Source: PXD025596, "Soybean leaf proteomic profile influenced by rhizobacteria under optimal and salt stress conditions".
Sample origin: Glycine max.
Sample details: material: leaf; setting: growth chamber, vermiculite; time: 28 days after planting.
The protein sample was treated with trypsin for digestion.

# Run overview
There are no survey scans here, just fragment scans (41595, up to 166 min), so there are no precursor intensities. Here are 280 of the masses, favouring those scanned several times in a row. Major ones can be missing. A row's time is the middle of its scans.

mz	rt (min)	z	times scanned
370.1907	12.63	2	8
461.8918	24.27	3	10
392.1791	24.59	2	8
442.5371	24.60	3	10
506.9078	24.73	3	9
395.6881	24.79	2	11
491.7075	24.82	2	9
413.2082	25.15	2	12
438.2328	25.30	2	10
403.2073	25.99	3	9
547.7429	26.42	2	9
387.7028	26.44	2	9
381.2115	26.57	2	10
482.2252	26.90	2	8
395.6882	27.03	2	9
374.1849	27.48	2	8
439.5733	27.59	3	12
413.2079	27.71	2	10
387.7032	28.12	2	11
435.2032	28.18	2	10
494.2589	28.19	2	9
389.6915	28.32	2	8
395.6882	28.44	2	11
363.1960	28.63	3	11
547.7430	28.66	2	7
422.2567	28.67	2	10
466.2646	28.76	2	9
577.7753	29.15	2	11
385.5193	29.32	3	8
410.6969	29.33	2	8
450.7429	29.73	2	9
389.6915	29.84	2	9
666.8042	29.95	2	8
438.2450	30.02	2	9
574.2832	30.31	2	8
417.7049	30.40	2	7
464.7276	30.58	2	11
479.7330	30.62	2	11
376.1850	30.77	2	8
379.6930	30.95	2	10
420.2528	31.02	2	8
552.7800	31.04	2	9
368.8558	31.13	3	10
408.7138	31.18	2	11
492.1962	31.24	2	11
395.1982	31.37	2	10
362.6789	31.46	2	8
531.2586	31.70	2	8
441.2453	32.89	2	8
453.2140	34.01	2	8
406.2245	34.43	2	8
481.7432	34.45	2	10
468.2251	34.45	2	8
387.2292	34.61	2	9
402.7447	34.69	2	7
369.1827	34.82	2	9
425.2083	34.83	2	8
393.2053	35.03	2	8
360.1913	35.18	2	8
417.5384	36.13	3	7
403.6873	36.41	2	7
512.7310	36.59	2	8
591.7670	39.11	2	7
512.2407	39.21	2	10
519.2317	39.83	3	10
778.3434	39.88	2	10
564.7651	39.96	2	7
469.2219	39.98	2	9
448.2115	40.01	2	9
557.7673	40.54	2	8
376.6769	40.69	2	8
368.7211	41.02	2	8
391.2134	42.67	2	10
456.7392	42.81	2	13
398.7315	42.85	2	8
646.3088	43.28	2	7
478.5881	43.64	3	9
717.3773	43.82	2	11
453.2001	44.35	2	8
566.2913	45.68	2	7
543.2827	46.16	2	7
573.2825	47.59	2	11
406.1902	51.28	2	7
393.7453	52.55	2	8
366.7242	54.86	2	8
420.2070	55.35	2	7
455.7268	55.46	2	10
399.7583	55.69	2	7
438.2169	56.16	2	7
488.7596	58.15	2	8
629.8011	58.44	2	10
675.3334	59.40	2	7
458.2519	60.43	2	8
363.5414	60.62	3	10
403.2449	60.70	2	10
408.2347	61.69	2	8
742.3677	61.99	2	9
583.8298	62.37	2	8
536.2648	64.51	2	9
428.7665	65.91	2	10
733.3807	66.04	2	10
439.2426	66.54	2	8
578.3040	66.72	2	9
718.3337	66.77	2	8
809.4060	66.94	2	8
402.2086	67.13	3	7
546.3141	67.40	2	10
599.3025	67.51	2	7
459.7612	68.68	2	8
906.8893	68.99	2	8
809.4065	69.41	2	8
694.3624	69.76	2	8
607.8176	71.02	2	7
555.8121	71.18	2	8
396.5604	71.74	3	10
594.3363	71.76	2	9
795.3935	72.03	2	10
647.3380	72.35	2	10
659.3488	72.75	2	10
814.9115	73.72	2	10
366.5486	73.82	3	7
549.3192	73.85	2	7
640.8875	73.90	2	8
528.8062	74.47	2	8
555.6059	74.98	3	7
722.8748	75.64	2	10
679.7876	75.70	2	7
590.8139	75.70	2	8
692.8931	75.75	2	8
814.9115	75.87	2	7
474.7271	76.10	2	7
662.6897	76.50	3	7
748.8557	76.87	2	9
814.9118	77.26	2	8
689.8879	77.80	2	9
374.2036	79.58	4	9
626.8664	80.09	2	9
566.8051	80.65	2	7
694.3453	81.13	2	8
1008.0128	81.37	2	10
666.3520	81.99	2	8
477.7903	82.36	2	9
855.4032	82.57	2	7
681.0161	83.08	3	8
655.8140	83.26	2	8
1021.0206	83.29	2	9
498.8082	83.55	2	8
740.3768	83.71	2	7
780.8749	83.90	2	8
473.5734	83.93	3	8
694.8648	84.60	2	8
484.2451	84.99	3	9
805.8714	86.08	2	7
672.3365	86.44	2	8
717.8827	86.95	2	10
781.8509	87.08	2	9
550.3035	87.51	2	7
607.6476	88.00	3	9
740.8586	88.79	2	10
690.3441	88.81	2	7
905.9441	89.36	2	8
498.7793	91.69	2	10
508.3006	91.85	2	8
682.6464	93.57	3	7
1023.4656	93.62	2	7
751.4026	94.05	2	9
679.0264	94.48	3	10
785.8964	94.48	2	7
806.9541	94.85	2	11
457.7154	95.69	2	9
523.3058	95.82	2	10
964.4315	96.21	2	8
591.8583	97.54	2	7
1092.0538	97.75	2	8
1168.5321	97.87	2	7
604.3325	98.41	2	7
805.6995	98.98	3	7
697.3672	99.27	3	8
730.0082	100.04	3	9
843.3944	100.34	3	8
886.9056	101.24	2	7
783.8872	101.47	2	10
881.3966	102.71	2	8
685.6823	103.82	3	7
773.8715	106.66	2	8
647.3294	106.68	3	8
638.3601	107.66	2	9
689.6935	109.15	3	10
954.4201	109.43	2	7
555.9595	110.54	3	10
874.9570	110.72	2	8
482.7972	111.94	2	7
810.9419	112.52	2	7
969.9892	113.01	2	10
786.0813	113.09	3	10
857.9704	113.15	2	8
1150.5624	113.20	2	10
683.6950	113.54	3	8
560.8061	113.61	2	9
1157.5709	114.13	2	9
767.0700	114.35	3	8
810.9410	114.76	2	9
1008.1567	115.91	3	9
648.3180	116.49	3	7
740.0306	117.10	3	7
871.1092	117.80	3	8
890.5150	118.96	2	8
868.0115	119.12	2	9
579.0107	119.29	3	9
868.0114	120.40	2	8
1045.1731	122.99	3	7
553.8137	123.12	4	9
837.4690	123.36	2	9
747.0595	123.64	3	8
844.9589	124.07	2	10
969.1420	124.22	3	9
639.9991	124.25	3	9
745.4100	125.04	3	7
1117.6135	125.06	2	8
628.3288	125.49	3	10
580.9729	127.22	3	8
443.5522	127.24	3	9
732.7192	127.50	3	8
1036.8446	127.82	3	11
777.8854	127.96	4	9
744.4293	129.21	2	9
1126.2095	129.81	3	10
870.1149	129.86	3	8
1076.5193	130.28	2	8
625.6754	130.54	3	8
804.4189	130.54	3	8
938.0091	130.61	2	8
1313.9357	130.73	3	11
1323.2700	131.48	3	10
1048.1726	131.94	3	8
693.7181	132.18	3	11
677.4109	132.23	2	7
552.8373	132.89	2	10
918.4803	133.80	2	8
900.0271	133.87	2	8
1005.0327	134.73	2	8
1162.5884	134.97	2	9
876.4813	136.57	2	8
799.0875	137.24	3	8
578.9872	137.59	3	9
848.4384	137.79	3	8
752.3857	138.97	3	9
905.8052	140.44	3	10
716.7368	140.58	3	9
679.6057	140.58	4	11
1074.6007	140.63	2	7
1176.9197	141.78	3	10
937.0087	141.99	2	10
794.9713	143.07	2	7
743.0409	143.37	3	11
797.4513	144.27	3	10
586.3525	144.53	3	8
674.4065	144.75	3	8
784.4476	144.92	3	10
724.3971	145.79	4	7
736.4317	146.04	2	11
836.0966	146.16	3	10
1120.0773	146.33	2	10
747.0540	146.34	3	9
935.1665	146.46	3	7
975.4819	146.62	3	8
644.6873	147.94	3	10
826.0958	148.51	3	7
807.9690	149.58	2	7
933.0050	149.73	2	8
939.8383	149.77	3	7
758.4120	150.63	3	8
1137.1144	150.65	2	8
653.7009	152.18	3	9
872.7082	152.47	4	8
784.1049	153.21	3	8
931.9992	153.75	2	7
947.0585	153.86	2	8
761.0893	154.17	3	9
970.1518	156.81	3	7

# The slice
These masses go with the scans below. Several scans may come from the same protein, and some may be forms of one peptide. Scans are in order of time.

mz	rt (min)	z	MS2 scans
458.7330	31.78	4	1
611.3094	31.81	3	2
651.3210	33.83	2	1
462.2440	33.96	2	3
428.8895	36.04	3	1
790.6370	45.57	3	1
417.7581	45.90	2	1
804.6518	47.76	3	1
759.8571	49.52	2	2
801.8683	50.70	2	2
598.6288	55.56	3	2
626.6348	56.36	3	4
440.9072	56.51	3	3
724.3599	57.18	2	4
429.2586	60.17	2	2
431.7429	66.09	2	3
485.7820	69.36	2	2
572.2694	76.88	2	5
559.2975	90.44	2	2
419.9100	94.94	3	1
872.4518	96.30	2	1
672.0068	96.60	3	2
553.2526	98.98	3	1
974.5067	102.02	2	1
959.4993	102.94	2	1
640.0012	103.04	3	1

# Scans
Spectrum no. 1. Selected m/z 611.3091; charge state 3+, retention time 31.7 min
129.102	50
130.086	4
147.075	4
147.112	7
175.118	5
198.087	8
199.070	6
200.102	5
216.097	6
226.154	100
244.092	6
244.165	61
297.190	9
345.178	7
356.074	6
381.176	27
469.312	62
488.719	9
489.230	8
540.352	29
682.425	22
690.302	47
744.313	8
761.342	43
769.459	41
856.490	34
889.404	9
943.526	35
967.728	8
Shortlist:
- KSEGSSNAQSSSAAAPKPK (confidence 99%)
From: NAD(P)H-quinone oxidoreductase subunit O, chloroplastic (LOC100500669, C6T2F5)
Annotation: 129.102 is y1-H2O, 130.086 is y1-NH3, 147.112 is y1, 198.087 is int QS-H2O, 200.102 is int AQ, 216.097 is int QS, 226.154 is y2-H2O, 244.165 is y2, 297.190 is int APK, 345.178 is b3, 381.176 is b8 2+, 469.312 is y4, 488.719 is b10 2+, 489.230 is b5, 540.352 is y5, 682.425 is y7, 690.302 is b7, 744.313 is b8-NH3, 761.342 is b8, 769.459 is y8, 856.490 is y9, 889.404 is b9, 943.526 is y10

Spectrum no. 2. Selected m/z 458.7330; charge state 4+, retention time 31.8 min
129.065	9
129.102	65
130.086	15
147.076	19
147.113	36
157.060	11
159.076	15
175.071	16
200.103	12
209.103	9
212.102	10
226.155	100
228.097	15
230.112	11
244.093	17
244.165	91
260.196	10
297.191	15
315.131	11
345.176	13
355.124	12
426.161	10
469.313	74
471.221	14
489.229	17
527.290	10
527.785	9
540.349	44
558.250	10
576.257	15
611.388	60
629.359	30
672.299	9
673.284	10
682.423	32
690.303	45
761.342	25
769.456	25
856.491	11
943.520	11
The same neutral mass as scan 1, at another charge and at about the same time. Recurring here: scan 1's y1, y2, y4, y5, y7, y8, y9 and y10.
Shortlist:
- KSEGSSNAQSSSAAAPKPK (confidence 99%)
From: NAD(P)H-quinone oxidoreductase subunit O, chloroplastic (LOC100500669, C6T2F5)
Annotation: 129.102 is y1-H2O, 130.086 is y1-NH3, 147.076 is int SS-CO, 147.113 is y1, 157.060 is int SS-H2O, 159.076 is int SA, 175.071 is int SS, 200.103 is int AQ, 212.102 is int SAA-H2O, 226.155 is y2-H2O, 230.112 is int SAA, 244.165 is y2, 297.191 is int APK, 345.176 is b3, 469.313 is y4, 471.221 is b5-H2O, 489.229 is b5, 527.290 is y11-H2O 2+, 540.349 is y5, 558.250 is b6-H2O, 576.257 is b6, 611.388 is y6, 672.299 is b7-H2O, 673.284 is b7-NH3, 682.423 is y7, 690.303 is b7, 761.342 is b8, 769.456 is y8, 856.491 is y9, 943.520 is y10

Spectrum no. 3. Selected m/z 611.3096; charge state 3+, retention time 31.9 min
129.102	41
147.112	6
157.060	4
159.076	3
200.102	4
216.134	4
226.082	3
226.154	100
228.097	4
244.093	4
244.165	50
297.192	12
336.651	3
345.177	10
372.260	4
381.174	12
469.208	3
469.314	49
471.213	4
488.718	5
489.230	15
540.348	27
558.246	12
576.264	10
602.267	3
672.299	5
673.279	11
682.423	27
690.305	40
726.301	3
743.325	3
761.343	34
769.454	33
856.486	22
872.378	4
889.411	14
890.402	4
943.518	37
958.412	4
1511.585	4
The same precursor as scan 1 and at about the same time. Recurring here: that scan's y1, y2, y4, y5, y7, y8, y9 and y10.
Shortlist:
- KSEGSSNAQSSSAAAPKPK (confidence 99%)
From: NAD(P)H-quinone oxidoreductase subunit O, chloroplastic (LOC100500669, C6T2F5)
Annotation: 129.102 is y1-H2O, 147.112 is y1, 159.076 is int SA, 200.102 is int AQ, 216.134 is b2, 226.154 is y2-H2O, 244.165 is y2, 297.192 is int APK, 336.651 is b7-H2O 2+, 345.177 is b3, 372.260 is y3, 381.174 is b8 2+, 469.314 is y4, 471.213 is b5-H2O, 488.718 is b10 2+, 489.230 is b5, 540.348 is y5, 558.246 is b6-H2O, 576.264 is b6, 602.267 is b13-H2O 2+, 672.299 is b7-H2O, 673.279 is b7-NH3, 682.423 is y7, 690.305 is b7, 743.325 is b8-H2O, 761.343 is b8, 769.454 is y8, 856.486 is y9, 872.378 is b9-NH3, 889.411 is b9, 943.518 is y10, 958.412 is b10-H2O

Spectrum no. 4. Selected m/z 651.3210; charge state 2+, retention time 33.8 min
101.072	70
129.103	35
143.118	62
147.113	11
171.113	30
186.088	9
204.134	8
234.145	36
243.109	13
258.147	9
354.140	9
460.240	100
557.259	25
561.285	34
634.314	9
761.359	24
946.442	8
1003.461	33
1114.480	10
Shortlist:
- AVQGGQAETPESK (confidence 99%)
From: NAD(P)H-quinone oxidoreductase subunit O, chloroplastic (LOC100500669, C6T2F5)
Annotation: 101.072 is imm. Q, 129.103 is y1-H2O, 143.118 is a2, 147.113 is y1, 171.113 is b2, 186.088 is int QG, 234.145 is y2, 243.109 is int QGG, 460.240 is y4, 557.259 is y11-H2O 2+, 561.285 is y5, 761.359 is y7, 946.442 is y9, 1003.461 is y10, 1114.480 is y11-NH3

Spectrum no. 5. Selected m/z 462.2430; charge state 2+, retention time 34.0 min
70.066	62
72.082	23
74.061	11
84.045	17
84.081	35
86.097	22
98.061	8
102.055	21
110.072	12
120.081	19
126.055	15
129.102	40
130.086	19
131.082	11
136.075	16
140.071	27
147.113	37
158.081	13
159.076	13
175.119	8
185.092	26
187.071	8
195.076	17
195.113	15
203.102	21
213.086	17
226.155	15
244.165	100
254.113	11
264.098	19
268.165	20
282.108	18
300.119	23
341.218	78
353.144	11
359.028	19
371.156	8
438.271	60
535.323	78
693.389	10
Shortlist:
- ETSAPPPPK (confidence 99%)
From: Acetyltransferase component of pyruvate dehydrogenase complex (LOC100778218, I1MJX0)
Annotation: 70.066 is imm. P, 74.061 is imm. T, 84.045 is imm. E-H2O, 84.081 is imm. K-NH3, 102.055 is a1, 129.102 is y1-H2O, 130.086 is y1-NH3, 131.082 is int SA-CO, 147.113 is y1, 159.076 is int SA, 195.113 is int PP, 203.102 is a2, 213.086 is b2-H2O, 226.155 is y2-H2O, 244.165 is y2, 268.165 is y5 2+, 300.119 is b3-H2O, 341.218 is y3, 371.156 is b4-H2O, 438.271 is y4, 535.323 is y5, 693.389 is y7

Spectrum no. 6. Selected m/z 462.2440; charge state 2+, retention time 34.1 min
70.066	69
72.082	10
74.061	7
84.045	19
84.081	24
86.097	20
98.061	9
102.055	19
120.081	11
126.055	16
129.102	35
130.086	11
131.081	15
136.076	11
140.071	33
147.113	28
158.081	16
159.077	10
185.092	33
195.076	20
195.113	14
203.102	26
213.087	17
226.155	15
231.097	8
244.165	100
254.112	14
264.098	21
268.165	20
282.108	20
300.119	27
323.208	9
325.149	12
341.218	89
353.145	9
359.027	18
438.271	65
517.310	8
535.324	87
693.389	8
Same precursor as scan 5 and at about the same time. Recurring here: scan 5's y1, y2, y3, y4, y5, y5 2+ and y7.
Shortlist:
- ETSAPPPPK (confidence 99%)
From: Acetyltransferase component of pyruvate dehydrogenase complex (LOC100778218, I1MJX0)
Annotation: 70.066 is imm. P, 74.061 is imm. T, 84.045 is imm. E-H2O, 84.081 is imm. K-NH3, 102.055 is a1, 129.102 is y1-H2O, 130.086 is y1-NH3, 131.081 is int SA-CO, 147.113 is y1, 159.077 is int SA, 195.113 is int PP, 203.102 is a2, 213.087 is b2-H2O, 226.155 is y2-H2O, 231.097 is b2, 244.165 is y2, 268.165 is y5 2+, 300.119 is b3-H2O, 323.208 is y3-H2O, 341.218 is y3, 438.271 is y4, 535.324 is y5, 693.389 is y7

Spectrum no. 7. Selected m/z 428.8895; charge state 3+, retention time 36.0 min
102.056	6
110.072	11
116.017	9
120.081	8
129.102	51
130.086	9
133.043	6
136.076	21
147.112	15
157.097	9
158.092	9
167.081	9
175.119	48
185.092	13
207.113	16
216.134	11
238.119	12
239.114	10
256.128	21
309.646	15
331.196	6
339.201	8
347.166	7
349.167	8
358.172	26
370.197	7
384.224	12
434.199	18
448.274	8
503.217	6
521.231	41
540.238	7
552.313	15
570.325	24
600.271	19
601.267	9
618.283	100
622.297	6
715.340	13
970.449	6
Shortlist:
- VSKPSAPPSSGDR (confidence 99%)
From: Acetyltransferase component of pyruvate dehydrogenase complex (LOC100778218, I1MJX0)
Annotation: 157.097 is int PS-CO, 158.092 is y1-NH3, 167.081 is int PS-H2O, 175.119 is y1, 185.092 is int PS, 216.134 is int SK, 238.119 is int PSA-H2O, 256.128 is int PSA, 309.646 is y6 2+, 347.166 is y3, 349.167 is y7-H2O 2+, 358.172 is y7 2+, 384.224 is int KPSA, 434.199 is y4, 503.217 is y5-H2O, 521.231 is y5, 552.313 is b6-H2O, 570.325 is b6, 600.271 is y6-H2O, 618.283 is y6, 715.340 is y7

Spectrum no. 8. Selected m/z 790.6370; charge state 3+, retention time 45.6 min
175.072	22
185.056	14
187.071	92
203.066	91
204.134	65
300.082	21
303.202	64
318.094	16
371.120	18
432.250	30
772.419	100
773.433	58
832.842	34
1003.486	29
Shortlist:
- ADSDDSDC(+57.02)NEEEC(+57.02)APDKEVGK (confidence 90%)
From: Protein MAINTENANCE OF PSII UNDER HIGH LIGHT 1 (LOC100803864, I1KFH6)
Annotation: 175.072 is int DS-CO, 185.056 is int DS-H2O, 187.071 is b2, 203.066 is int DS, 204.134 is y2, 300.082 is int DSD-H2O, 303.202 is y3, 318.094 is int DSD, 371.120 is b4-H2O, 772.419 is y7, 832.842 is y14 2+, 1003.486 is y9

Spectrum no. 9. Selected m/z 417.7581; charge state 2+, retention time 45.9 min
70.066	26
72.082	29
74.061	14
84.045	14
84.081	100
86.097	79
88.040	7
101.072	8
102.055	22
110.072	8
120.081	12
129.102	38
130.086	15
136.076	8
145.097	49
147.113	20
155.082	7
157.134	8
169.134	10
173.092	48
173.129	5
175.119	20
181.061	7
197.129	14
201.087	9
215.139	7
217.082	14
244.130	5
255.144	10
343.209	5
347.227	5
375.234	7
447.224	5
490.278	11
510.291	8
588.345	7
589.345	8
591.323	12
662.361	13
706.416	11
Shortlist:
- KPVYSLK (confidence 95%)
From: NAD(P)H-quinone oxidoreductase subunit O, chloroplastic (LOC100500669, C6T2F5)
Annotation: 70.066 is imm. P, 72.082 is imm. V, 84.081 is imm. K-NH3, 86.097 is imm. L/I, 129.102 is y1-H2O, 130.086 is y1-NH3, 136.076 is imm. Y, 147.113 is y1, 347.227 is y3, 447.224 is int PVYS, 510.291 is y4, 706.416 is y6

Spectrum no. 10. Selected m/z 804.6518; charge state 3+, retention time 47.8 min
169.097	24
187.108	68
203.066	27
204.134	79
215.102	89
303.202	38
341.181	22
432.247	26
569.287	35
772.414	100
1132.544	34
Shortlist:
- VDSDESDC(+57.02)NEEEC(+57.02)APDKEVGK (confidence 90%)
From: a variant or close relative of Protein MAINTENANCE OF PSII UNDER HIGH LIGHT 1 (LOC100803864, I1KFH6)
Annotation: 169.097 is int AP, 187.108 is a2, 203.066 is int DS, 204.134 is y2, 215.102 is b2, 303.202 is y3, 341.181 is int PDK, 432.247 is y4, 772.414 is y7, 1132.544 is y10

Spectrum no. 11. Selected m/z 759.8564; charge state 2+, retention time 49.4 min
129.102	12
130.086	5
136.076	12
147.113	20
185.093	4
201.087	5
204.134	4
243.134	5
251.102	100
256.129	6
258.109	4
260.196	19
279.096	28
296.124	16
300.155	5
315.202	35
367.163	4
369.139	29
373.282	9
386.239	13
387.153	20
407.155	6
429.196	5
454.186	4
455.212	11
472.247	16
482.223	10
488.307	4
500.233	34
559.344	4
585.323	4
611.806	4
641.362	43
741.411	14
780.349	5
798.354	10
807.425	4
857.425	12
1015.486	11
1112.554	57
Shortlist:
- DYQPSASEPSAAPAK (confidence 99%)
From: a variant or close relative of Acetyltransferase component of pyruvate dehydrogenase complex (LOC100778218, I1MJX0)
Annotation: 129.102 is y1-H2O, 130.086 is y1-NH3, 136.076 is imm. Y, 147.113 is y1, 185.093 is int PS, 251.102 is a2, 256.129 is int PSA, 279.096 is b2, 315.202 is y3, 386.239 is y4, 407.155 is b3, 611.806 is y13-H2O 2+, 641.362 is y7, 857.425 is y9, 1015.486 is y11, 1112.554 is y12

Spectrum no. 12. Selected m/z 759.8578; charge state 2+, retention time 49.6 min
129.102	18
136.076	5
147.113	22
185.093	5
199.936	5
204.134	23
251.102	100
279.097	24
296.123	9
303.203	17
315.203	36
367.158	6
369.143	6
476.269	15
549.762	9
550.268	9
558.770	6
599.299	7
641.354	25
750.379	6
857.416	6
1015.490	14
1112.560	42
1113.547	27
Same precursor as scan 11 and at about the same time. The peaks in common include scan 11's b2, y1, y3, y7, y11 and y12.
Shortlist:
- DYQPSASEPSAAPAK (confidence 90%)
From: a variant or close relative of Acetyltransferase component of pyruvate dehydrogenase complex (LOC100778218, I1MJX0)
Annotation: 129.102 is y1-H2O, 136.076 is imm. Y, 147.113 is y1, 185.093 is int PS, 251.102 is a2, 279.097 is b2, 315.203 is y3, 641.354 is y7, 1015.490 is y11, 1112.560 is y12

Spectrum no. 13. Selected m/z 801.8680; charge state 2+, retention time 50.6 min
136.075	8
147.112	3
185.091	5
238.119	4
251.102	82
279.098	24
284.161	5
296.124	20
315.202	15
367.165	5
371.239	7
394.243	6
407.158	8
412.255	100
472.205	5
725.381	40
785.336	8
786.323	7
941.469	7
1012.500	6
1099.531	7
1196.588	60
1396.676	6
Shortlist:
- DYQPSASEPSEPPAK (confidence 99%)
From: Acetyltransferase component of pyruvate dehydrogenase complex (LOC100778218, I1MJX0)
Annotation: 136.075 is imm. Y, 147.112 is y1, 185.091 is int PS, 251.102 is a2, 279.098 is b2, 315.202 is y3, 394.243 is y4-H2O, 407.158 is b3, 412.255 is y4, 472.205 is int PSASE, 725.381 is y7, 941.469 is y9, 1012.500 is y10, 1099.531 is y11, 1196.588 is y12

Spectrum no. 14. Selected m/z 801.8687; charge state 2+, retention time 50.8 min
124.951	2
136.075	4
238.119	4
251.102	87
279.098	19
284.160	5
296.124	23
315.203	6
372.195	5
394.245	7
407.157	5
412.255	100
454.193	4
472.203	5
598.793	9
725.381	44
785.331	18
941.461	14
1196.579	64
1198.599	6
The same precursor as scan 13 and at about the same time. Shared peaks include that scan's b2, b3, y3, y4, y7, y9 and y12.
Shortlist:
- DYQPSASEPSEPPAK (confidence 90%)
From: Acetyltransferase component of pyruvate dehydrogenase complex (LOC100778218, I1MJX0)
Annotation: 136.075 is imm. Y, 251.102 is a2, 279.098 is b2, 315.203 is y3, 394.245 is y4-H2O, 407.157 is b3, 412.255 is y4, 472.203 is int PSASE, 598.793 is y12 2+, 725.381 is y7, 941.461 is y9, 1196.579 is y12

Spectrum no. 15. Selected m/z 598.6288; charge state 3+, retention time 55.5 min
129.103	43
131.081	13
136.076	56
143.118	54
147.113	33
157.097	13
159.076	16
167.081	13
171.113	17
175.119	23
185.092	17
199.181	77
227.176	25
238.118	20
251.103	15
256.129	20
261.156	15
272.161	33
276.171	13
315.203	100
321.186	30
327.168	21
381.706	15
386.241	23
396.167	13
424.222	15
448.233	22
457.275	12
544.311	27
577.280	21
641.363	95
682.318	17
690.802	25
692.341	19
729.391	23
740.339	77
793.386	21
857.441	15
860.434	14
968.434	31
Compared with scan 12, the neutral mass is about 275.16 Da heavier. Recurring here: that scan's y1, y3 and y7.
Shortlist:
- FKDYQPSASEPSAAPAK (confidence 99%)
From: a variant or close relative of Acetyltransferase component of pyruvate dehydrogenase complex (LOC100778218, I1MJX0)
Annotation: 129.103 is y1-H2O, 131.081 is int SA-CO, 136.076 is imm. Y, 147.113 is y1, 157.097 is int PS-CO, 159.076 is int SA, 167.081 is int PS-H2O, 185.092 is int PS, 238.118 is int PSA-H2O, 256.129 is int PSA, 276.171 is b2, 315.203 is y3, 321.186 is y7 2+, 327.168 is int PSAA, 386.241 is y4, 424.222 is int PSAAP, 457.275 is y5, 544.311 is y6, 641.363 is y7, 682.318 is b5, 740.339 is b14 2+, 857.441 is y9

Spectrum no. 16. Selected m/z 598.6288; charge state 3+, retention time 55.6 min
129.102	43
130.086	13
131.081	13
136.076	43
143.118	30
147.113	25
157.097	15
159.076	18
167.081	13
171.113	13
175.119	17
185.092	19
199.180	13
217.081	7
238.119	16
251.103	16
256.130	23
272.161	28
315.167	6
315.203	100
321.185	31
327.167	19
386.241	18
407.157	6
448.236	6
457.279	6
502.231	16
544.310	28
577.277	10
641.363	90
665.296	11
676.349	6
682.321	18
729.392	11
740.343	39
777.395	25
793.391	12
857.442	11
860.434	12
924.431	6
The same precursor as scan 15 and at about the same time. Recurring here: that scan's y1, y3, y4, y5, y6, y7, y7 2+ and y9.
Shortlist:
- FKDYQPSASEPSAAPAK (confidence 99%)
From: a variant or close relative of Acetyltransferase component of pyruvate dehydrogenase complex (LOC100778218, I1MJX0)
Annotation: 129.102 is y1-H2O, 130.086 is y1-NH3, 136.076 is imm. Y, 147.113 is y1, 157.097 is int PS-CO, 167.081 is int PS-H2O, 185.092 is int PS, 217.081 is int SE, 238.119 is int PSA-H2O, 256.130 is int PSA, 315.203 is y3, 321.185 is y7 2+, 327.167 is int PSAA, 386.241 is y4, 407.157 is int DYQ, 457.279 is y5, 544.310 is y6, 641.363 is y7, 665.296 is b5-NH3, 682.321 is b5, 740.343 is b14 2+, 857.442 is y9
Likely interfering peptide: SALM(+15.99)TTATPMR/2 at m/z 598.29, with 159.076 is b2, 175.119 is y1, 272.161 is b3, 676.349 is y6, 777.395 is y7, 924.431 is y8

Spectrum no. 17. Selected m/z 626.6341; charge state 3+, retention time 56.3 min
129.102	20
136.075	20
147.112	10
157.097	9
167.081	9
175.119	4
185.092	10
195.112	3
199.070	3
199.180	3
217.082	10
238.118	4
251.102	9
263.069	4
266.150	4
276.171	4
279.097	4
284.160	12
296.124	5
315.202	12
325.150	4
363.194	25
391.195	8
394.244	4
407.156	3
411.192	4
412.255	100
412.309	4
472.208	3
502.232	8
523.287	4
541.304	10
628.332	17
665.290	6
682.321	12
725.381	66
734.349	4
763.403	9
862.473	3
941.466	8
Compared with scan 14, this peptide measures about 275.16 Da heavier. Recurring here: scan 14's y3, y4, y7 and y9. Shifted by that mass: that scan's b3 to 682.321 (b5 here).
Shortlist:
- FKDYQPSASEPSEPPAK (confidence 99%)
From: Acetyltransferase component of pyruvate dehydrogenase complex (LOC100778218, I1MJX0)
Annotation: 129.102 is y1-H2O, 136.075 is imm. Y, 147.112 is y1, 157.097 is int PS-CO, 167.081 is int PS-H2O, 185.092 is int PS, 195.112 is int PP, 199.070 is int SE-H2O, 217.082 is int SE, 251.102 is int DY-CO, 266.150 is int PPA, 276.171 is b2, 279.097 is int DY, 315.202 is y3, 363.194 is y7 2+, 391.195 is b3, 394.244 is y4-H2O, 407.156 is int DYQ, 412.255 is y4, 523.287 is y5-H2O, 541.304 is y5, 628.332 is y6, 665.290 is b5-NH3, 682.321 is b5, 725.381 is y7, 941.466 is y9

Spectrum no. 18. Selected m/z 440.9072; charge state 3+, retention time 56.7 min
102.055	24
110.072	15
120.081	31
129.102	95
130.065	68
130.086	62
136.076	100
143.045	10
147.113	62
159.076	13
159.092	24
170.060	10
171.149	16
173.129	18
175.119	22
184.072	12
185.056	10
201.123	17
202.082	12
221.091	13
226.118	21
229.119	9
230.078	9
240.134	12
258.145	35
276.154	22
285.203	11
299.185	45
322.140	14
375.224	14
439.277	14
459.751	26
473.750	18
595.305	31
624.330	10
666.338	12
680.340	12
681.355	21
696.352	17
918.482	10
Shortlist:
- RKPGWTGYVEK (confidence 99%)
From: Protein MAINTENANCE OF PSII UNDER HIGH LIGHT 1 (LOC100803864, I1KFH6)
Annotation: 102.055 is imm. E, 129.102 is y1-H2O, 130.086 is y1-NH3, 136.076 is imm. Y, 147.113 is y1, 159.076 is int TG, 159.092 is imm. W, 201.123 is int VE-CO, 221.091 is int GY, 229.119 is int VE, 258.145 is y2-H2O, 276.154 is y2, 285.203 is b2, 322.140 is int TGY, 375.224 is y3, 439.277 is b4, 473.750 is b8 2+, 595.305 is y5, 696.352 is y6

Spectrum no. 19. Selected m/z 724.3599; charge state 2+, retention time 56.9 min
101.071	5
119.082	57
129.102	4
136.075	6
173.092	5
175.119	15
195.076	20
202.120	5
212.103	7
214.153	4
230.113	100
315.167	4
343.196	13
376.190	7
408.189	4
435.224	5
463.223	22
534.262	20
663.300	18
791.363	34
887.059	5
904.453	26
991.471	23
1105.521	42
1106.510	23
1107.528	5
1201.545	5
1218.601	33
Shortlist:
- TQLNSLQEASGGSR (confidence 99%)
From: Acetyltransferase component of pyruvate dehydrogenase complex (LOC100778218, I1MJX0)
Annotation: 101.071 is imm. Q, 175.119 is y1, 202.120 is a2, 212.103 is b2-H2O, 230.113 is b2, 315.167 is int LNS, 343.196 is b3, 376.190 is y4, 463.223 is y5, 534.262 is y6, 663.300 is y7, 791.363 is y8, 904.453 is y9, 991.471 is y10, 1105.521 is y11, 1218.601 is y12

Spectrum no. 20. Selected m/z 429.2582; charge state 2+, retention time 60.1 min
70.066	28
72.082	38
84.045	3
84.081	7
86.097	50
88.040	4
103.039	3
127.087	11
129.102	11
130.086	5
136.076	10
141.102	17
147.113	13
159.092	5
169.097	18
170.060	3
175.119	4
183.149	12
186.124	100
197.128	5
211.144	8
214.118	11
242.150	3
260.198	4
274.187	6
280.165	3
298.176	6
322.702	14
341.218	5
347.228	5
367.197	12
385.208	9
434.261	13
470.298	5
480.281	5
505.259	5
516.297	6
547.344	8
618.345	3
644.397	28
Shortlist:
- NVPLSSIK (confidence 99%)
From: Acetyltransferase component of pyruvate dehydrogenase complex (LOC100778218, I1MJX0)
Annotation: 70.066 is imm. P, 72.082 is imm. V, 84.081 is imm. K-NH3, 86.097 is imm. L/I, 129.102 is y1-H2O, 130.086 is y1-NH3, 147.113 is y1, 183.149 is int PL-CO, 186.124 is a2, 197.128 is int VP, 211.144 is int PL, 214.118 is b2, 260.198 is y2, 280.165 is int PLS-H2O, 298.176 is int PLS, 322.702 is y6 2+, 347.228 is y3, 385.208 is int PLSS, 434.261 is y4, 547.344 is y5, 644.397 is y6

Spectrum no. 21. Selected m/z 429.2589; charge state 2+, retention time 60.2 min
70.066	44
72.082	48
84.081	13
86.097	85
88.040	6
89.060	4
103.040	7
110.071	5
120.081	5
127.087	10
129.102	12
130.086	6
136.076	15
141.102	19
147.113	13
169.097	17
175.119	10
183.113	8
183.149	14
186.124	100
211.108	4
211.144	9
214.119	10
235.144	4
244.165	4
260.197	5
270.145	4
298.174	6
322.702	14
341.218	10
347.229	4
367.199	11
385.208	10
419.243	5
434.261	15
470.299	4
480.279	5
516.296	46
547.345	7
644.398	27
The same precursor as scan 20 and at about the same time. Shared peaks include that scan's b2, y1, y2, y3, y4, y5, y6 and y6 2+.
Shortlist:
- NVPLSSIK (confidence 99%)
From: Acetyltransferase component of pyruvate dehydrogenase complex (LOC100778218, I1MJX0)
Annotation: 70.066 is imm. P, 72.082 is imm. V, 84.081 is imm. K-NH3, 86.097 is imm. L/I, 129.102 is y1-H2O, 130.086 is y1-NH3, 147.113 is y1, 183.149 is int PL-CO, 186.124 is a2, 211.144 is int PL, 214.119 is b2, 260.197 is y2, 298.174 is int PLS, 322.702 is y6 2+, 347.229 is y3, 385.208 is int PLSS, 434.261 is y4, 547.345 is y5, 644.398 is y6

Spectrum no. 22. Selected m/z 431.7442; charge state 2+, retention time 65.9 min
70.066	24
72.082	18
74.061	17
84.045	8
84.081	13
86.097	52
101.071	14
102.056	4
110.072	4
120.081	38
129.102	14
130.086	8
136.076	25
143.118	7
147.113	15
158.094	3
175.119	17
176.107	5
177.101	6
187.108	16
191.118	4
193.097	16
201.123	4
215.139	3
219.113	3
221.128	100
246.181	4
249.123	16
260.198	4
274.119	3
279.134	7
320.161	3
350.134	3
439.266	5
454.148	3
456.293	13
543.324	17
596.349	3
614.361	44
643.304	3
Shortlist:
- TFASPLAR (confidence 99%)
From: Acetyltransferase component of pyruvate dehydrogenase complex (LOC100778218, I1MJX0)
Annotation: 70.066 is imm. P, 74.061 is a1, 86.097 is imm. L/I, 120.081 is imm. F, 158.094 is y1-NH3, 175.119 is y1, 191.118 is int FA-CO, 219.113 is int FA, 221.128 is a2, 249.123 is b2, 320.161 is b3, 439.266 is y4-NH3, 456.293 is y4, 543.324 is y5, 596.349 is y6-H2O, 614.361 is y6

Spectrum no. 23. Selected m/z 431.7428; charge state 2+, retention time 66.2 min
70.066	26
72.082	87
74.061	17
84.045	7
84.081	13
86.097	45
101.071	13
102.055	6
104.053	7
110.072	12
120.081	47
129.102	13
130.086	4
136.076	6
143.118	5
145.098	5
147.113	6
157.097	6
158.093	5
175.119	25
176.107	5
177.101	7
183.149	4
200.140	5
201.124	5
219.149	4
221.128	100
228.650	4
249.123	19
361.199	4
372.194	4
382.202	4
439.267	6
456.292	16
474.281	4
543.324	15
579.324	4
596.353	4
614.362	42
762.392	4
The same precursor as scan 22 and at about the same time. The peaks in common include scan 22's b2, y1, y4, y5 and y6.
Shortlist:
- TFASPLAR (confidence 99%)
From: Acetyltransferase component of pyruvate dehydrogenase complex (LOC100778218, I1MJX0)
Annotation: 70.066 is imm. P, 74.061 is a1, 86.097 is imm. L/I, 120.081 is imm. F, 158.093 is y1-NH3, 175.119 is y1, 221.128 is a2, 228.650 is y4 2+, 249.123 is b2, 439.267 is y4-NH3, 456.292 is y4, 543.324 is y5, 596.353 is y6-H2O, 614.362 is y6

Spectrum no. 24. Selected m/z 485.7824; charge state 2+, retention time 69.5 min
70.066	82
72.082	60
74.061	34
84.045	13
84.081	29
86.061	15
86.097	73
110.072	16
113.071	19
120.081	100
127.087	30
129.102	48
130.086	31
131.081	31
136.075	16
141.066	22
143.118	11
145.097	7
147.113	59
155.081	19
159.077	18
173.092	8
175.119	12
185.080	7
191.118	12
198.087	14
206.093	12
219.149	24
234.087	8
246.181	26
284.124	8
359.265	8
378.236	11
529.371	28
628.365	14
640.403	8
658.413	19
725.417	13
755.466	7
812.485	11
Shortlist:
- GTGPEGLIVK (confidence 99%)
From: Acetyltransferase component of pyruvate dehydrogenase complex (LOC100778218, I1MJX0)
Annotation: 70.066 is imm. P, 72.082 is imm. V, 74.061 is imm. T, 84.045 is imm. E-H2O, 84.081 is imm. K-NH3, 86.097 is imm. L/I, 127.087 is int GP-CO, 129.102 is y1-H2O, 130.086 is y1-NH3, 131.081 is a2, 141.066 is b2-H2O, 147.113 is y1, 155.081 is int GP, 159.077 is b2, 198.087 is b3-H2O, 246.181 is y2, 284.124 is int GPE, 359.265 is y3, 378.236 is y7 2+, 529.371 is y5, 640.403 is y6-H2O, 658.413 is y6, 755.466 is y7, 812.485 is y8

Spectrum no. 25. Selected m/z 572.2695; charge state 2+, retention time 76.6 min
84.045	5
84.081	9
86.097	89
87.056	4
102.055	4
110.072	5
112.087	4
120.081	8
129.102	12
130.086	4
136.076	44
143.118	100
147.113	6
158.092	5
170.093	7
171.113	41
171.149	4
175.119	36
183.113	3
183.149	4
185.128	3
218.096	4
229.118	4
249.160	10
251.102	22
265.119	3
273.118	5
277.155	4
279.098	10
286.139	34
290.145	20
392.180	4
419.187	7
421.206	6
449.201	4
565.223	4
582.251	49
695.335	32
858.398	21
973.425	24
Shortlist:
- GLDYIYEDR (confidence 99%)
From: NAD(P)H-quinone oxidoreductase subunit O, chloroplastic (LOC100500669, C6T2F5)
Annotation: 84.045 is imm. E-H2O, 86.097 is imm. L/I, 102.055 is imm. E, 112.087 is imm. R-NH3, 136.076 is imm. Y, 143.118 is a2, 158.092 is y1-NH3, 171.113 is b2, 175.119 is y1, 229.118 is int LD, 249.160 is int YI-CO, 251.102 is int DY-CO, 273.118 is y2-NH3, 277.155 is int YI, 279.098 is int DY, 286.139 is b3, 290.145 is y2, 392.180 is int LDY, 419.187 is y3, 421.206 is a4, 449.201 is b4, 565.223 is y4-NH3, 582.251 is y4, 695.335 is y5, 858.398 is y6, 973.425 is y7

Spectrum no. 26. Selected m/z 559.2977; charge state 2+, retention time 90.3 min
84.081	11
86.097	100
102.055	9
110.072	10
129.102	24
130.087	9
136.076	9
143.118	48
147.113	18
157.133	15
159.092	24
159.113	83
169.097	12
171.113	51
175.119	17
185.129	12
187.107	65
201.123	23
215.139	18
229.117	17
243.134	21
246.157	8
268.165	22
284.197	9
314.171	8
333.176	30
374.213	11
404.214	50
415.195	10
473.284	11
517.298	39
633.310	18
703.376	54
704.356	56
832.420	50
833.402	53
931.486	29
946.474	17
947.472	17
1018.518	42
Shortlist:
- VSVEWLAGEK (confidence 99%)
From: Protein MAINTENANCE OF PSII UNDER HIGH LIGHT 1 (LOC100803864, I1KFH6)
Annotation: 84.081 is imm. K-NH3, 86.097 is imm. L/I, 102.055 is imm. E, 129.102 is y1-H2O, 130.087 is y1-NH3, 147.113 is y1, 157.133 is int LA-CO, 159.092 is imm. W, 159.113 is a2, 169.097 is b2-H2O, 185.129 is int LA, 187.107 is b2, 201.123 is int VE-CO, 229.117 is int VE, 268.165 is b3-H2O, 333.176 is y3, 404.214 is y4, 415.195 is int VEW, 517.298 is y5, 703.376 is y6, 832.420 is y7, 931.486 is y8, 1018.518 is y9
Likely interfering peptide: VALEAC(+57.02)VQAR/2 at m/z 558.80, with 171.113 is b2, 175.119 is y1, 246.157 is y2, 284.197 is b3, 374.213 is y3, 473.284 is y4, 633.310 is y5, 946.474 is y8

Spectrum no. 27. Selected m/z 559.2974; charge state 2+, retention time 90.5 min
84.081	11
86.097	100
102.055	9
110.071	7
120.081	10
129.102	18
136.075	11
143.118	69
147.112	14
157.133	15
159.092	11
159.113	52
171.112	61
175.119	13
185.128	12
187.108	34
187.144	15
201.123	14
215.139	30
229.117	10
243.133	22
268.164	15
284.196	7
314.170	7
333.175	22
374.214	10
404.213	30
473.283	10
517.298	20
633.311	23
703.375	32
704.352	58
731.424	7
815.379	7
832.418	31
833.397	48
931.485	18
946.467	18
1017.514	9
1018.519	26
The same precursor as scan 26 and at about the same time. The peaks in common include that scan's y1, y3, y4, y5, y6, y7, y8 and y9.
Shortlist:
- VSVEWLAGEK (confidence 99%)
From: Protein MAINTENANCE OF PSII UNDER HIGH LIGHT 1 (LOC100803864, I1KFH6)
Annotation: 84.081 is imm. K-NH3, 86.097 is imm. L/I, 102.055 is imm. E, 129.102 is y1-H2O, 147.112 is y1, 157.133 is int LA-CO, 159.092 is imm. W, 159.113 is a2, 185.128 is int LA, 187.108 is b2, 201.123 is int VE-CO, 229.117 is int VE, 268.164 is b3-H2O, 333.175 is y3, 404.213 is y4, 517.298 is y5, 703.375 is y6, 832.418 is y7, 931.485 is y8, 1018.519 is y9
Likely interfering peptide: VALEAC(+57.02)VQAR/2 at m/z 558.80, with 171.112 is b2, 175.119 is y1, 284.196 is b3, 374.214 is y3, 473.283 is y4, 633.311 is y5, 704.352 is y6, 833.397 is y7, 1017.514 is y9

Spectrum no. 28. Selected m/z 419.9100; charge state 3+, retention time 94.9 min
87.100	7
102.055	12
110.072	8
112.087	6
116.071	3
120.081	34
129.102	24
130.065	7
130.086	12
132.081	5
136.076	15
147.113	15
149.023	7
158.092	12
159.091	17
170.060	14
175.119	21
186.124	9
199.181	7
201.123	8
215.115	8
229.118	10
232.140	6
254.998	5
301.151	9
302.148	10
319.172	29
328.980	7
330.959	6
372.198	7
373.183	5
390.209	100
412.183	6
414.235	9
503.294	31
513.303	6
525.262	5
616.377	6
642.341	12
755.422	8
Shortlist:
- GKDIVELIASGR (confidence 99%)
From: Uncharacterized protein (LOC100817491, I1JPZ4)
Annotation: 102.055 is imm. E, 112.087 is imm. R-NH3, 158.092 is y1-NH3, 175.119 is y1, 186.124 is b2, 201.123 is int DI-CO, 215.115 is y2-NH3, 229.118 is int DI, 232.140 is y2, 301.151 is b3, 302.148 is y3-NH3, 319.172 is y3, 372.198 is y4-H2O, 373.183 is y4-NH3, 390.209 is y4, 414.235 is b4, 503.294 is y5, 513.303 is b5, 616.377 is y6, 642.341 is b6, 755.422 is b7

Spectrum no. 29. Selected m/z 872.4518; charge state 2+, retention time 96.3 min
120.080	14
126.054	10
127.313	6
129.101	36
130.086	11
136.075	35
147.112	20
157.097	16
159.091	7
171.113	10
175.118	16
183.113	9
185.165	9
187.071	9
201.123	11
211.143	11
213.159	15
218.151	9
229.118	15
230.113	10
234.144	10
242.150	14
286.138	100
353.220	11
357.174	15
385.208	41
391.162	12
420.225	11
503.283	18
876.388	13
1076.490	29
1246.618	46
Shortlist:
- VGEVIAVTVEDEGDIAK (confidence 99%)
From: Acetyltransferase component of pyruvate dehydrogenase complex (LOC100778218, I1MJX0)
Annotation: 129.101 is a2, 130.086 is y1-NH3, 147.112 is y1, 157.097 is b2, 171.113 is int AV, 185.165 is int VI-CO, 187.071 is int GE, 201.123 is y2-NH3, 213.159 is int VI, 218.151 is y2, 229.118 is int EV, 286.138 is b3, 357.174 is int GDIA, 385.208 is b4, 503.283 is y5, 876.388 is y8, 1076.490 is y10, 1246.618 is y12

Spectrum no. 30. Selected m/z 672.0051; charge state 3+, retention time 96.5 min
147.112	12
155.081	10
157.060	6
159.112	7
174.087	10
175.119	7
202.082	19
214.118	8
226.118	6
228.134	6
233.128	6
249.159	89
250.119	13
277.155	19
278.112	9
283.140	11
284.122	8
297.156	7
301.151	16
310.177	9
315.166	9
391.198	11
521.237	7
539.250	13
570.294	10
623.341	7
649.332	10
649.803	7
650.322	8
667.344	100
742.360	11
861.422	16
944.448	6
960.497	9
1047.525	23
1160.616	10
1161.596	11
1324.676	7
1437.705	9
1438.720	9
Shortlist:
- YLNSVNYLSVGHPPYYK (confidence 99%)
From: NAD(P)H-quinone oxidoreductase subunit O, chloroplastic (LOC100500669, C6T2F5)
Annotation: 147.112 is y1, 174.087 is int NS-CO, 202.082 is int NS, 214.118 is int VN, 228.134 is int LN, 249.159 is a2, 250.119 is int NY-CO, 277.155 is b2, 278.112 is int NY, 283.140 is int NSV-H2O, 297.156 is int LNS-H2O, 301.151 is int NSV, 310.177 is y2, 315.166 is int LNS, 391.198 is b3, 521.237 is int PPYY, 570.294 is y4, 650.322 is y5-NH3, 667.344 is y5, 861.422 is y7, 960.497 is y8, 1047.525 is y9, 1160.616 is y10, 1437.705 is y12, 1438.720 is y12 13C

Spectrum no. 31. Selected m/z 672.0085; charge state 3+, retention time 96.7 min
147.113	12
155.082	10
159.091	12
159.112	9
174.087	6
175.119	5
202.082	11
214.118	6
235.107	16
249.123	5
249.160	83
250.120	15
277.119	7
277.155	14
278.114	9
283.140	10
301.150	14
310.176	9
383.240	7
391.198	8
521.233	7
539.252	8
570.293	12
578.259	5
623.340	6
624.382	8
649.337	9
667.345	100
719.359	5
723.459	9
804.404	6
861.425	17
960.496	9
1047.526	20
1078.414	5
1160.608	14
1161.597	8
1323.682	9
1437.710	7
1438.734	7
The same precursor as scan 30 and at about the same time. Recurring here: scan 30's y2, y4, y5, y7, y8, y9, y10 and y12.
Shortlist:
- YLNSVNYLSVGHPPYYK (confidence 99%)
From: NAD(P)H-quinone oxidoreductase subunit O, chloroplastic (LOC100500669, C6T2F5)
Annotation: 147.113 is y1, 174.087 is int NS-CO, 202.082 is int NS, 214.118 is int VN, 249.160 is a2, 250.120 is int NY-CO, 277.155 is b2, 278.114 is int NY, 283.140 is int NSV-H2O, 301.150 is int NSV, 310.176 is y2, 391.198 is b3, 570.293 is y4, 667.345 is y5, 719.359 is y12 2+, 804.404 is y6, 861.425 is y7, 960.496 is y8, 1047.526 is y9, 1160.608 is y10, 1323.682 is y11, 1437.710 is y12

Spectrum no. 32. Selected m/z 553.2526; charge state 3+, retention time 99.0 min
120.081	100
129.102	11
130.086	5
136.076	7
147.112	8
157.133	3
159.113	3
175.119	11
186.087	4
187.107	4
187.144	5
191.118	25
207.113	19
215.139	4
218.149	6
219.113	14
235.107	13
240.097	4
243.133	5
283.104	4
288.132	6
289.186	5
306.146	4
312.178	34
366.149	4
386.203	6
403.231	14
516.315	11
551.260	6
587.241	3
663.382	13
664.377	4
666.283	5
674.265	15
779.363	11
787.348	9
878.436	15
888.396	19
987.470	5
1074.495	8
Shortlist:
- FASFMSVTLSC(+57.02)DHR (confidence 99%)
From: Acetyltransferase component of pyruvate dehydrogenase complex (LOC100778218, I1MJX0)
Annotation: 120.081 is imm. F, 159.113 is int SV-CO, 175.119 is y1, 187.107 is int SV, 187.144 is int TL-CO, 191.118 is a2, 207.113 is int SF-CO, 215.139 is int TL, 219.113 is b2, 235.107 is int SF, 288.132 is b3-H2O, 306.146 is b3, 312.178 is y2, 366.149 is int SFM, 587.241 is y4, 674.265 is y5, 787.348 is y6, 888.396 is y7, 987.470 is y8, 1074.495 is y9

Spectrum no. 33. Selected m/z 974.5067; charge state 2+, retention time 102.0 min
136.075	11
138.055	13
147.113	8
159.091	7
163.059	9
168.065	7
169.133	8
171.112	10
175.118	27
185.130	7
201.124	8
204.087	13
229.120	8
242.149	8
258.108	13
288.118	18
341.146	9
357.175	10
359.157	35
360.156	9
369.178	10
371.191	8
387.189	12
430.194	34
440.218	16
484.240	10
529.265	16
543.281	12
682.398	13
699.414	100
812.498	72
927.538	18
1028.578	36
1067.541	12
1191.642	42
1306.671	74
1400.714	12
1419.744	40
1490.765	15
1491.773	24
Shortlist:
- VATDAALDYTDIPVSQIR (confidence 99%)
From: a variant or close relative of Acetyltransferase component of pyruvate dehydrogenase complex (LOC100778218, I1MJX0)
Annotation: 136.075 is imm. Y, 171.112 is b2, 175.118 is y1, 185.130 is int AL, 201.124 is int LD-CO, 229.120 is int LD, 242.149 is int QI, 258.108 is int DAA, 288.118 is int ATD, 359.157 is int ATDA, 369.178 is b4-H2O, 371.191 is int DAAL, 387.189 is b4, 440.218 is b5-H2O, 529.265 is b6, 682.398 is y6-NH3, 699.414 is y6, 812.498 is y7, 927.538 is y8, 1028.578 is y9, 1191.642 is y10, 1306.671 is y11, 1419.744 is y12, 1490.765 is y13, 1491.773 is y13 13C

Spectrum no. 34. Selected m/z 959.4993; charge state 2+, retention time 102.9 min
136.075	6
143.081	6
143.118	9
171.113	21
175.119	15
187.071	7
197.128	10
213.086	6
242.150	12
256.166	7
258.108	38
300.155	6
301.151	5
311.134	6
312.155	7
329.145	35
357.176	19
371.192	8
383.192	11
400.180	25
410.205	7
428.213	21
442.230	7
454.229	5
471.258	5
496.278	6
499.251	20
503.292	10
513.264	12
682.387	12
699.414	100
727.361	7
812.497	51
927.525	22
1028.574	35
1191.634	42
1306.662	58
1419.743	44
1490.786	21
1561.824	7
Shortlist:
- VAADAALDYTDIPVSQIR (confidence 99%)
From: Acetyltransferase component of pyruvate dehydrogenase complex (LOC100778218, I1MJX0)
Annotation: 136.075 is imm. Y, 143.081 is int AA, 143.118 is a2, 171.113 is b2, 175.119 is y1, 187.071 is int AD, 197.128 is int PV, 242.150 is b3, 256.166 is int AAL, 258.108 is int AAD, 300.155 is int ALD, 329.145 is int AADA, 357.176 is b4, 371.192 is int DAAL, 410.205 is b5-H2O, 428.213 is b5, 471.258 is a6, 499.251 is b6, 503.292 is y4, 682.387 is y6-NH3, 699.414 is y6, 727.361 is b8, 812.497 is y7, 927.525 is y8, 1028.574 is y9, 1191.634 is y10, 1306.662 is y11, 1419.743 is y12, 1490.786 is y13, 1561.824 is y14

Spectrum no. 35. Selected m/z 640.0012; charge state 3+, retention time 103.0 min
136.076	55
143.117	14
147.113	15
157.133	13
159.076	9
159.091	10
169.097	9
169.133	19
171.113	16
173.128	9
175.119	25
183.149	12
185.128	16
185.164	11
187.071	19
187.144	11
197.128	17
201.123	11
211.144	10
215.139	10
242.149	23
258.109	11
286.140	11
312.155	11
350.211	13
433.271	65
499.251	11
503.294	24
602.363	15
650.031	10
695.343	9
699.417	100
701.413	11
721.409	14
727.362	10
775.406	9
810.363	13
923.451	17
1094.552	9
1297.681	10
Same neutral mass as scan 34, at another charge and at about the same time. Shared peaks include scan 34's b2, b3, b6, b8, y1, y4 and y6.
Shortlist:
- VAADAALDYTDIPVSQIR (confidence 90%)
From: Acetyltransferase component of pyruvate dehydrogenase complex (LOC100778218, I1MJX0)
Annotation: 136.076 is imm. Y, 143.117 is a2, 157.133 is int AL-CO, 159.076 is int AD-CO, 169.133 is int PV-CO, 171.113 is b2, 175.119 is y1, 183.149 is int IP-CO, 185.128 is int AL, 187.071 is int AD, 197.128 is int PV, 211.144 is int IP, 242.149 is b3, 258.109 is int AAD, 350.211 is y6 2+, 499.251 is b6, 503.294 is y4, 602.363 is y5, 699.417 is y6, 727.362 is b8

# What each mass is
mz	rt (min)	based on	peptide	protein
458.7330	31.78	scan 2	KSEGSSNAQSSSAAAPKPK	NAD(P)H-quinone oxidoreductase subunit O, chloroplastic (C6T2F5)
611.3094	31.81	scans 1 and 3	KSEGSSNAQSSSAAAPKPK	NAD(P)H-quinone oxidoreductase subunit O, chloroplastic (C6T2F5)
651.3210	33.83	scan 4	AVQGGQAETPESK	NAD(P)H-quinone oxidoreductase subunit O, chloroplastic (C6T2F5)
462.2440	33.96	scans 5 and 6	ETSAPPPPK	Acetyltransferase component of pyruvate dehydrogenase complex (I1MJX0)
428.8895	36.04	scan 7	VSKPSAPPSSGDR	Acetyltransferase component of pyruvate dehydrogenase complex (I1MJX0)
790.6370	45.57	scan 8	ADSDDSDC(+57.02)NEEEC(+57.02)APDKEVGK	Protein MAINTENANCE OF PSII UNDER HIGH LIGHT 1 (I1KFH6)
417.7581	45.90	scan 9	KPVYSLK	NAD(P)H-quinone oxidoreductase subunit O, chloroplastic (C6T2F5)
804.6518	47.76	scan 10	VDSDESDC(+57.02)NEEEC(+57.02)APDKEVGK	a variant or close relative of Protein MAINTENANCE OF PSII UNDER HIGH LIGHT 1 (I1KFH6)
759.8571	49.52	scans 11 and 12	DYQPSASEPSAAPAK	a variant or close relative of Acetyltransferase component of pyruvate dehydrogenase complex (I1MJX0)
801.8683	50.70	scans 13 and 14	DYQPSASEPSEPPAK	Acetyltransferase component of pyruvate dehydrogenase complex (I1MJX0)
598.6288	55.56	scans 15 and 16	FKDYQPSASEPSAAPAK	a variant or close relative of Acetyltransferase component of pyruvate dehydrogenase complex (I1MJX0)
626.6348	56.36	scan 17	FKDYQPSASEPSEPPAK	Acetyltransferase component of pyruvate dehydrogenase complex (I1MJX0)
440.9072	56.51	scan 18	RKPGWTGYVEK	Protein MAINTENANCE OF PSII UNDER HIGH LIGHT 1 (I1KFH6)
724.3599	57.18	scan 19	TQLNSLQEASGGSR	Acetyltransferase component of pyruvate dehydrogenase complex (I1MJX0)
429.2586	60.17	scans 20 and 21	NVPLSSIK	Acetyltransferase component of pyruvate dehydrogenase complex (I1MJX0)
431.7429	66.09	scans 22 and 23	TFASPLAR	Acetyltransferase component of pyruvate dehydrogenase complex (I1MJX0)
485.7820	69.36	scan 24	GTGPEGLIVK	Acetyltransferase component of pyruvate dehydrogenase complex (I1MJX0)
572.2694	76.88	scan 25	GLDYIYEDR	NAD(P)H-quinone oxidoreductase subunit O, chloroplastic (C6T2F5)
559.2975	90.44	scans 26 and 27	VSVEWLAGEK	Protein MAINTENANCE OF PSII UNDER HIGH LIGHT 1 (I1KFH6)
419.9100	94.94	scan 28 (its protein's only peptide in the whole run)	GKDIVELIASGR	Uncharacterized protein (I1JPZ4) (rests on one peptide)
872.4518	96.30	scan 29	VGEVIAVTVEDEGDIAK	Acetyltransferase component of pyruvate dehydrogenase complex (I1MJX0)
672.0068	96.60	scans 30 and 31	YLNSVNYLSVGHPPYYK	NAD(P)H-quinone oxidoreductase subunit O, chloroplastic (C6T2F5)
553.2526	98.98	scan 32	FASFMSVTLSC(+57.02)DHR	Acetyltransferase component of pyruvate dehydrogenase complex (I1MJX0)
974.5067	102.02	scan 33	VATDAALDYTDIPVSQIR	a variant or close relative of Acetyltransferase component of pyruvate dehydrogenase complex (I1MJX0)
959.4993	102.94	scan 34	VAADAALDYTDIPVSQIR	Acetyltransferase component of pyruvate dehydrogenase complex (I1MJX0)
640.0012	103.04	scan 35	VAADAALDYTDIPVSQIR	Acetyltransferase component of pyruvate dehydrogenase complex (I1MJX0)

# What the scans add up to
- Scans 1, 2, 3, 4, 9, 25, 30 and 31: 5 peptides of NAD(P)H-quinone oxidoreductase subunit O, chloroplastic (LOC100500669, C6T2F5). These scans cover residues 34-72 and 84-109 of its 154 residues.
- Scans 5, 6, 7, 11, 12, 13, 14, 15, 16, 17, 19, 20, 21, 22, 23, 24, 29, 32, 33, 34 and 35: 14 peptides of Acetyltransferase component of pyruvate dehydrogenase complex (LOC100778218, I1MJX0) or of its close relatives.
- Scans 8, 10, 18, 26 and 27: 4 peptides of Protein MAINTENANCE OF PSII UNDER HIGH LIGHT 1 (LOC100803864, I1KFH6) or of its close relatives.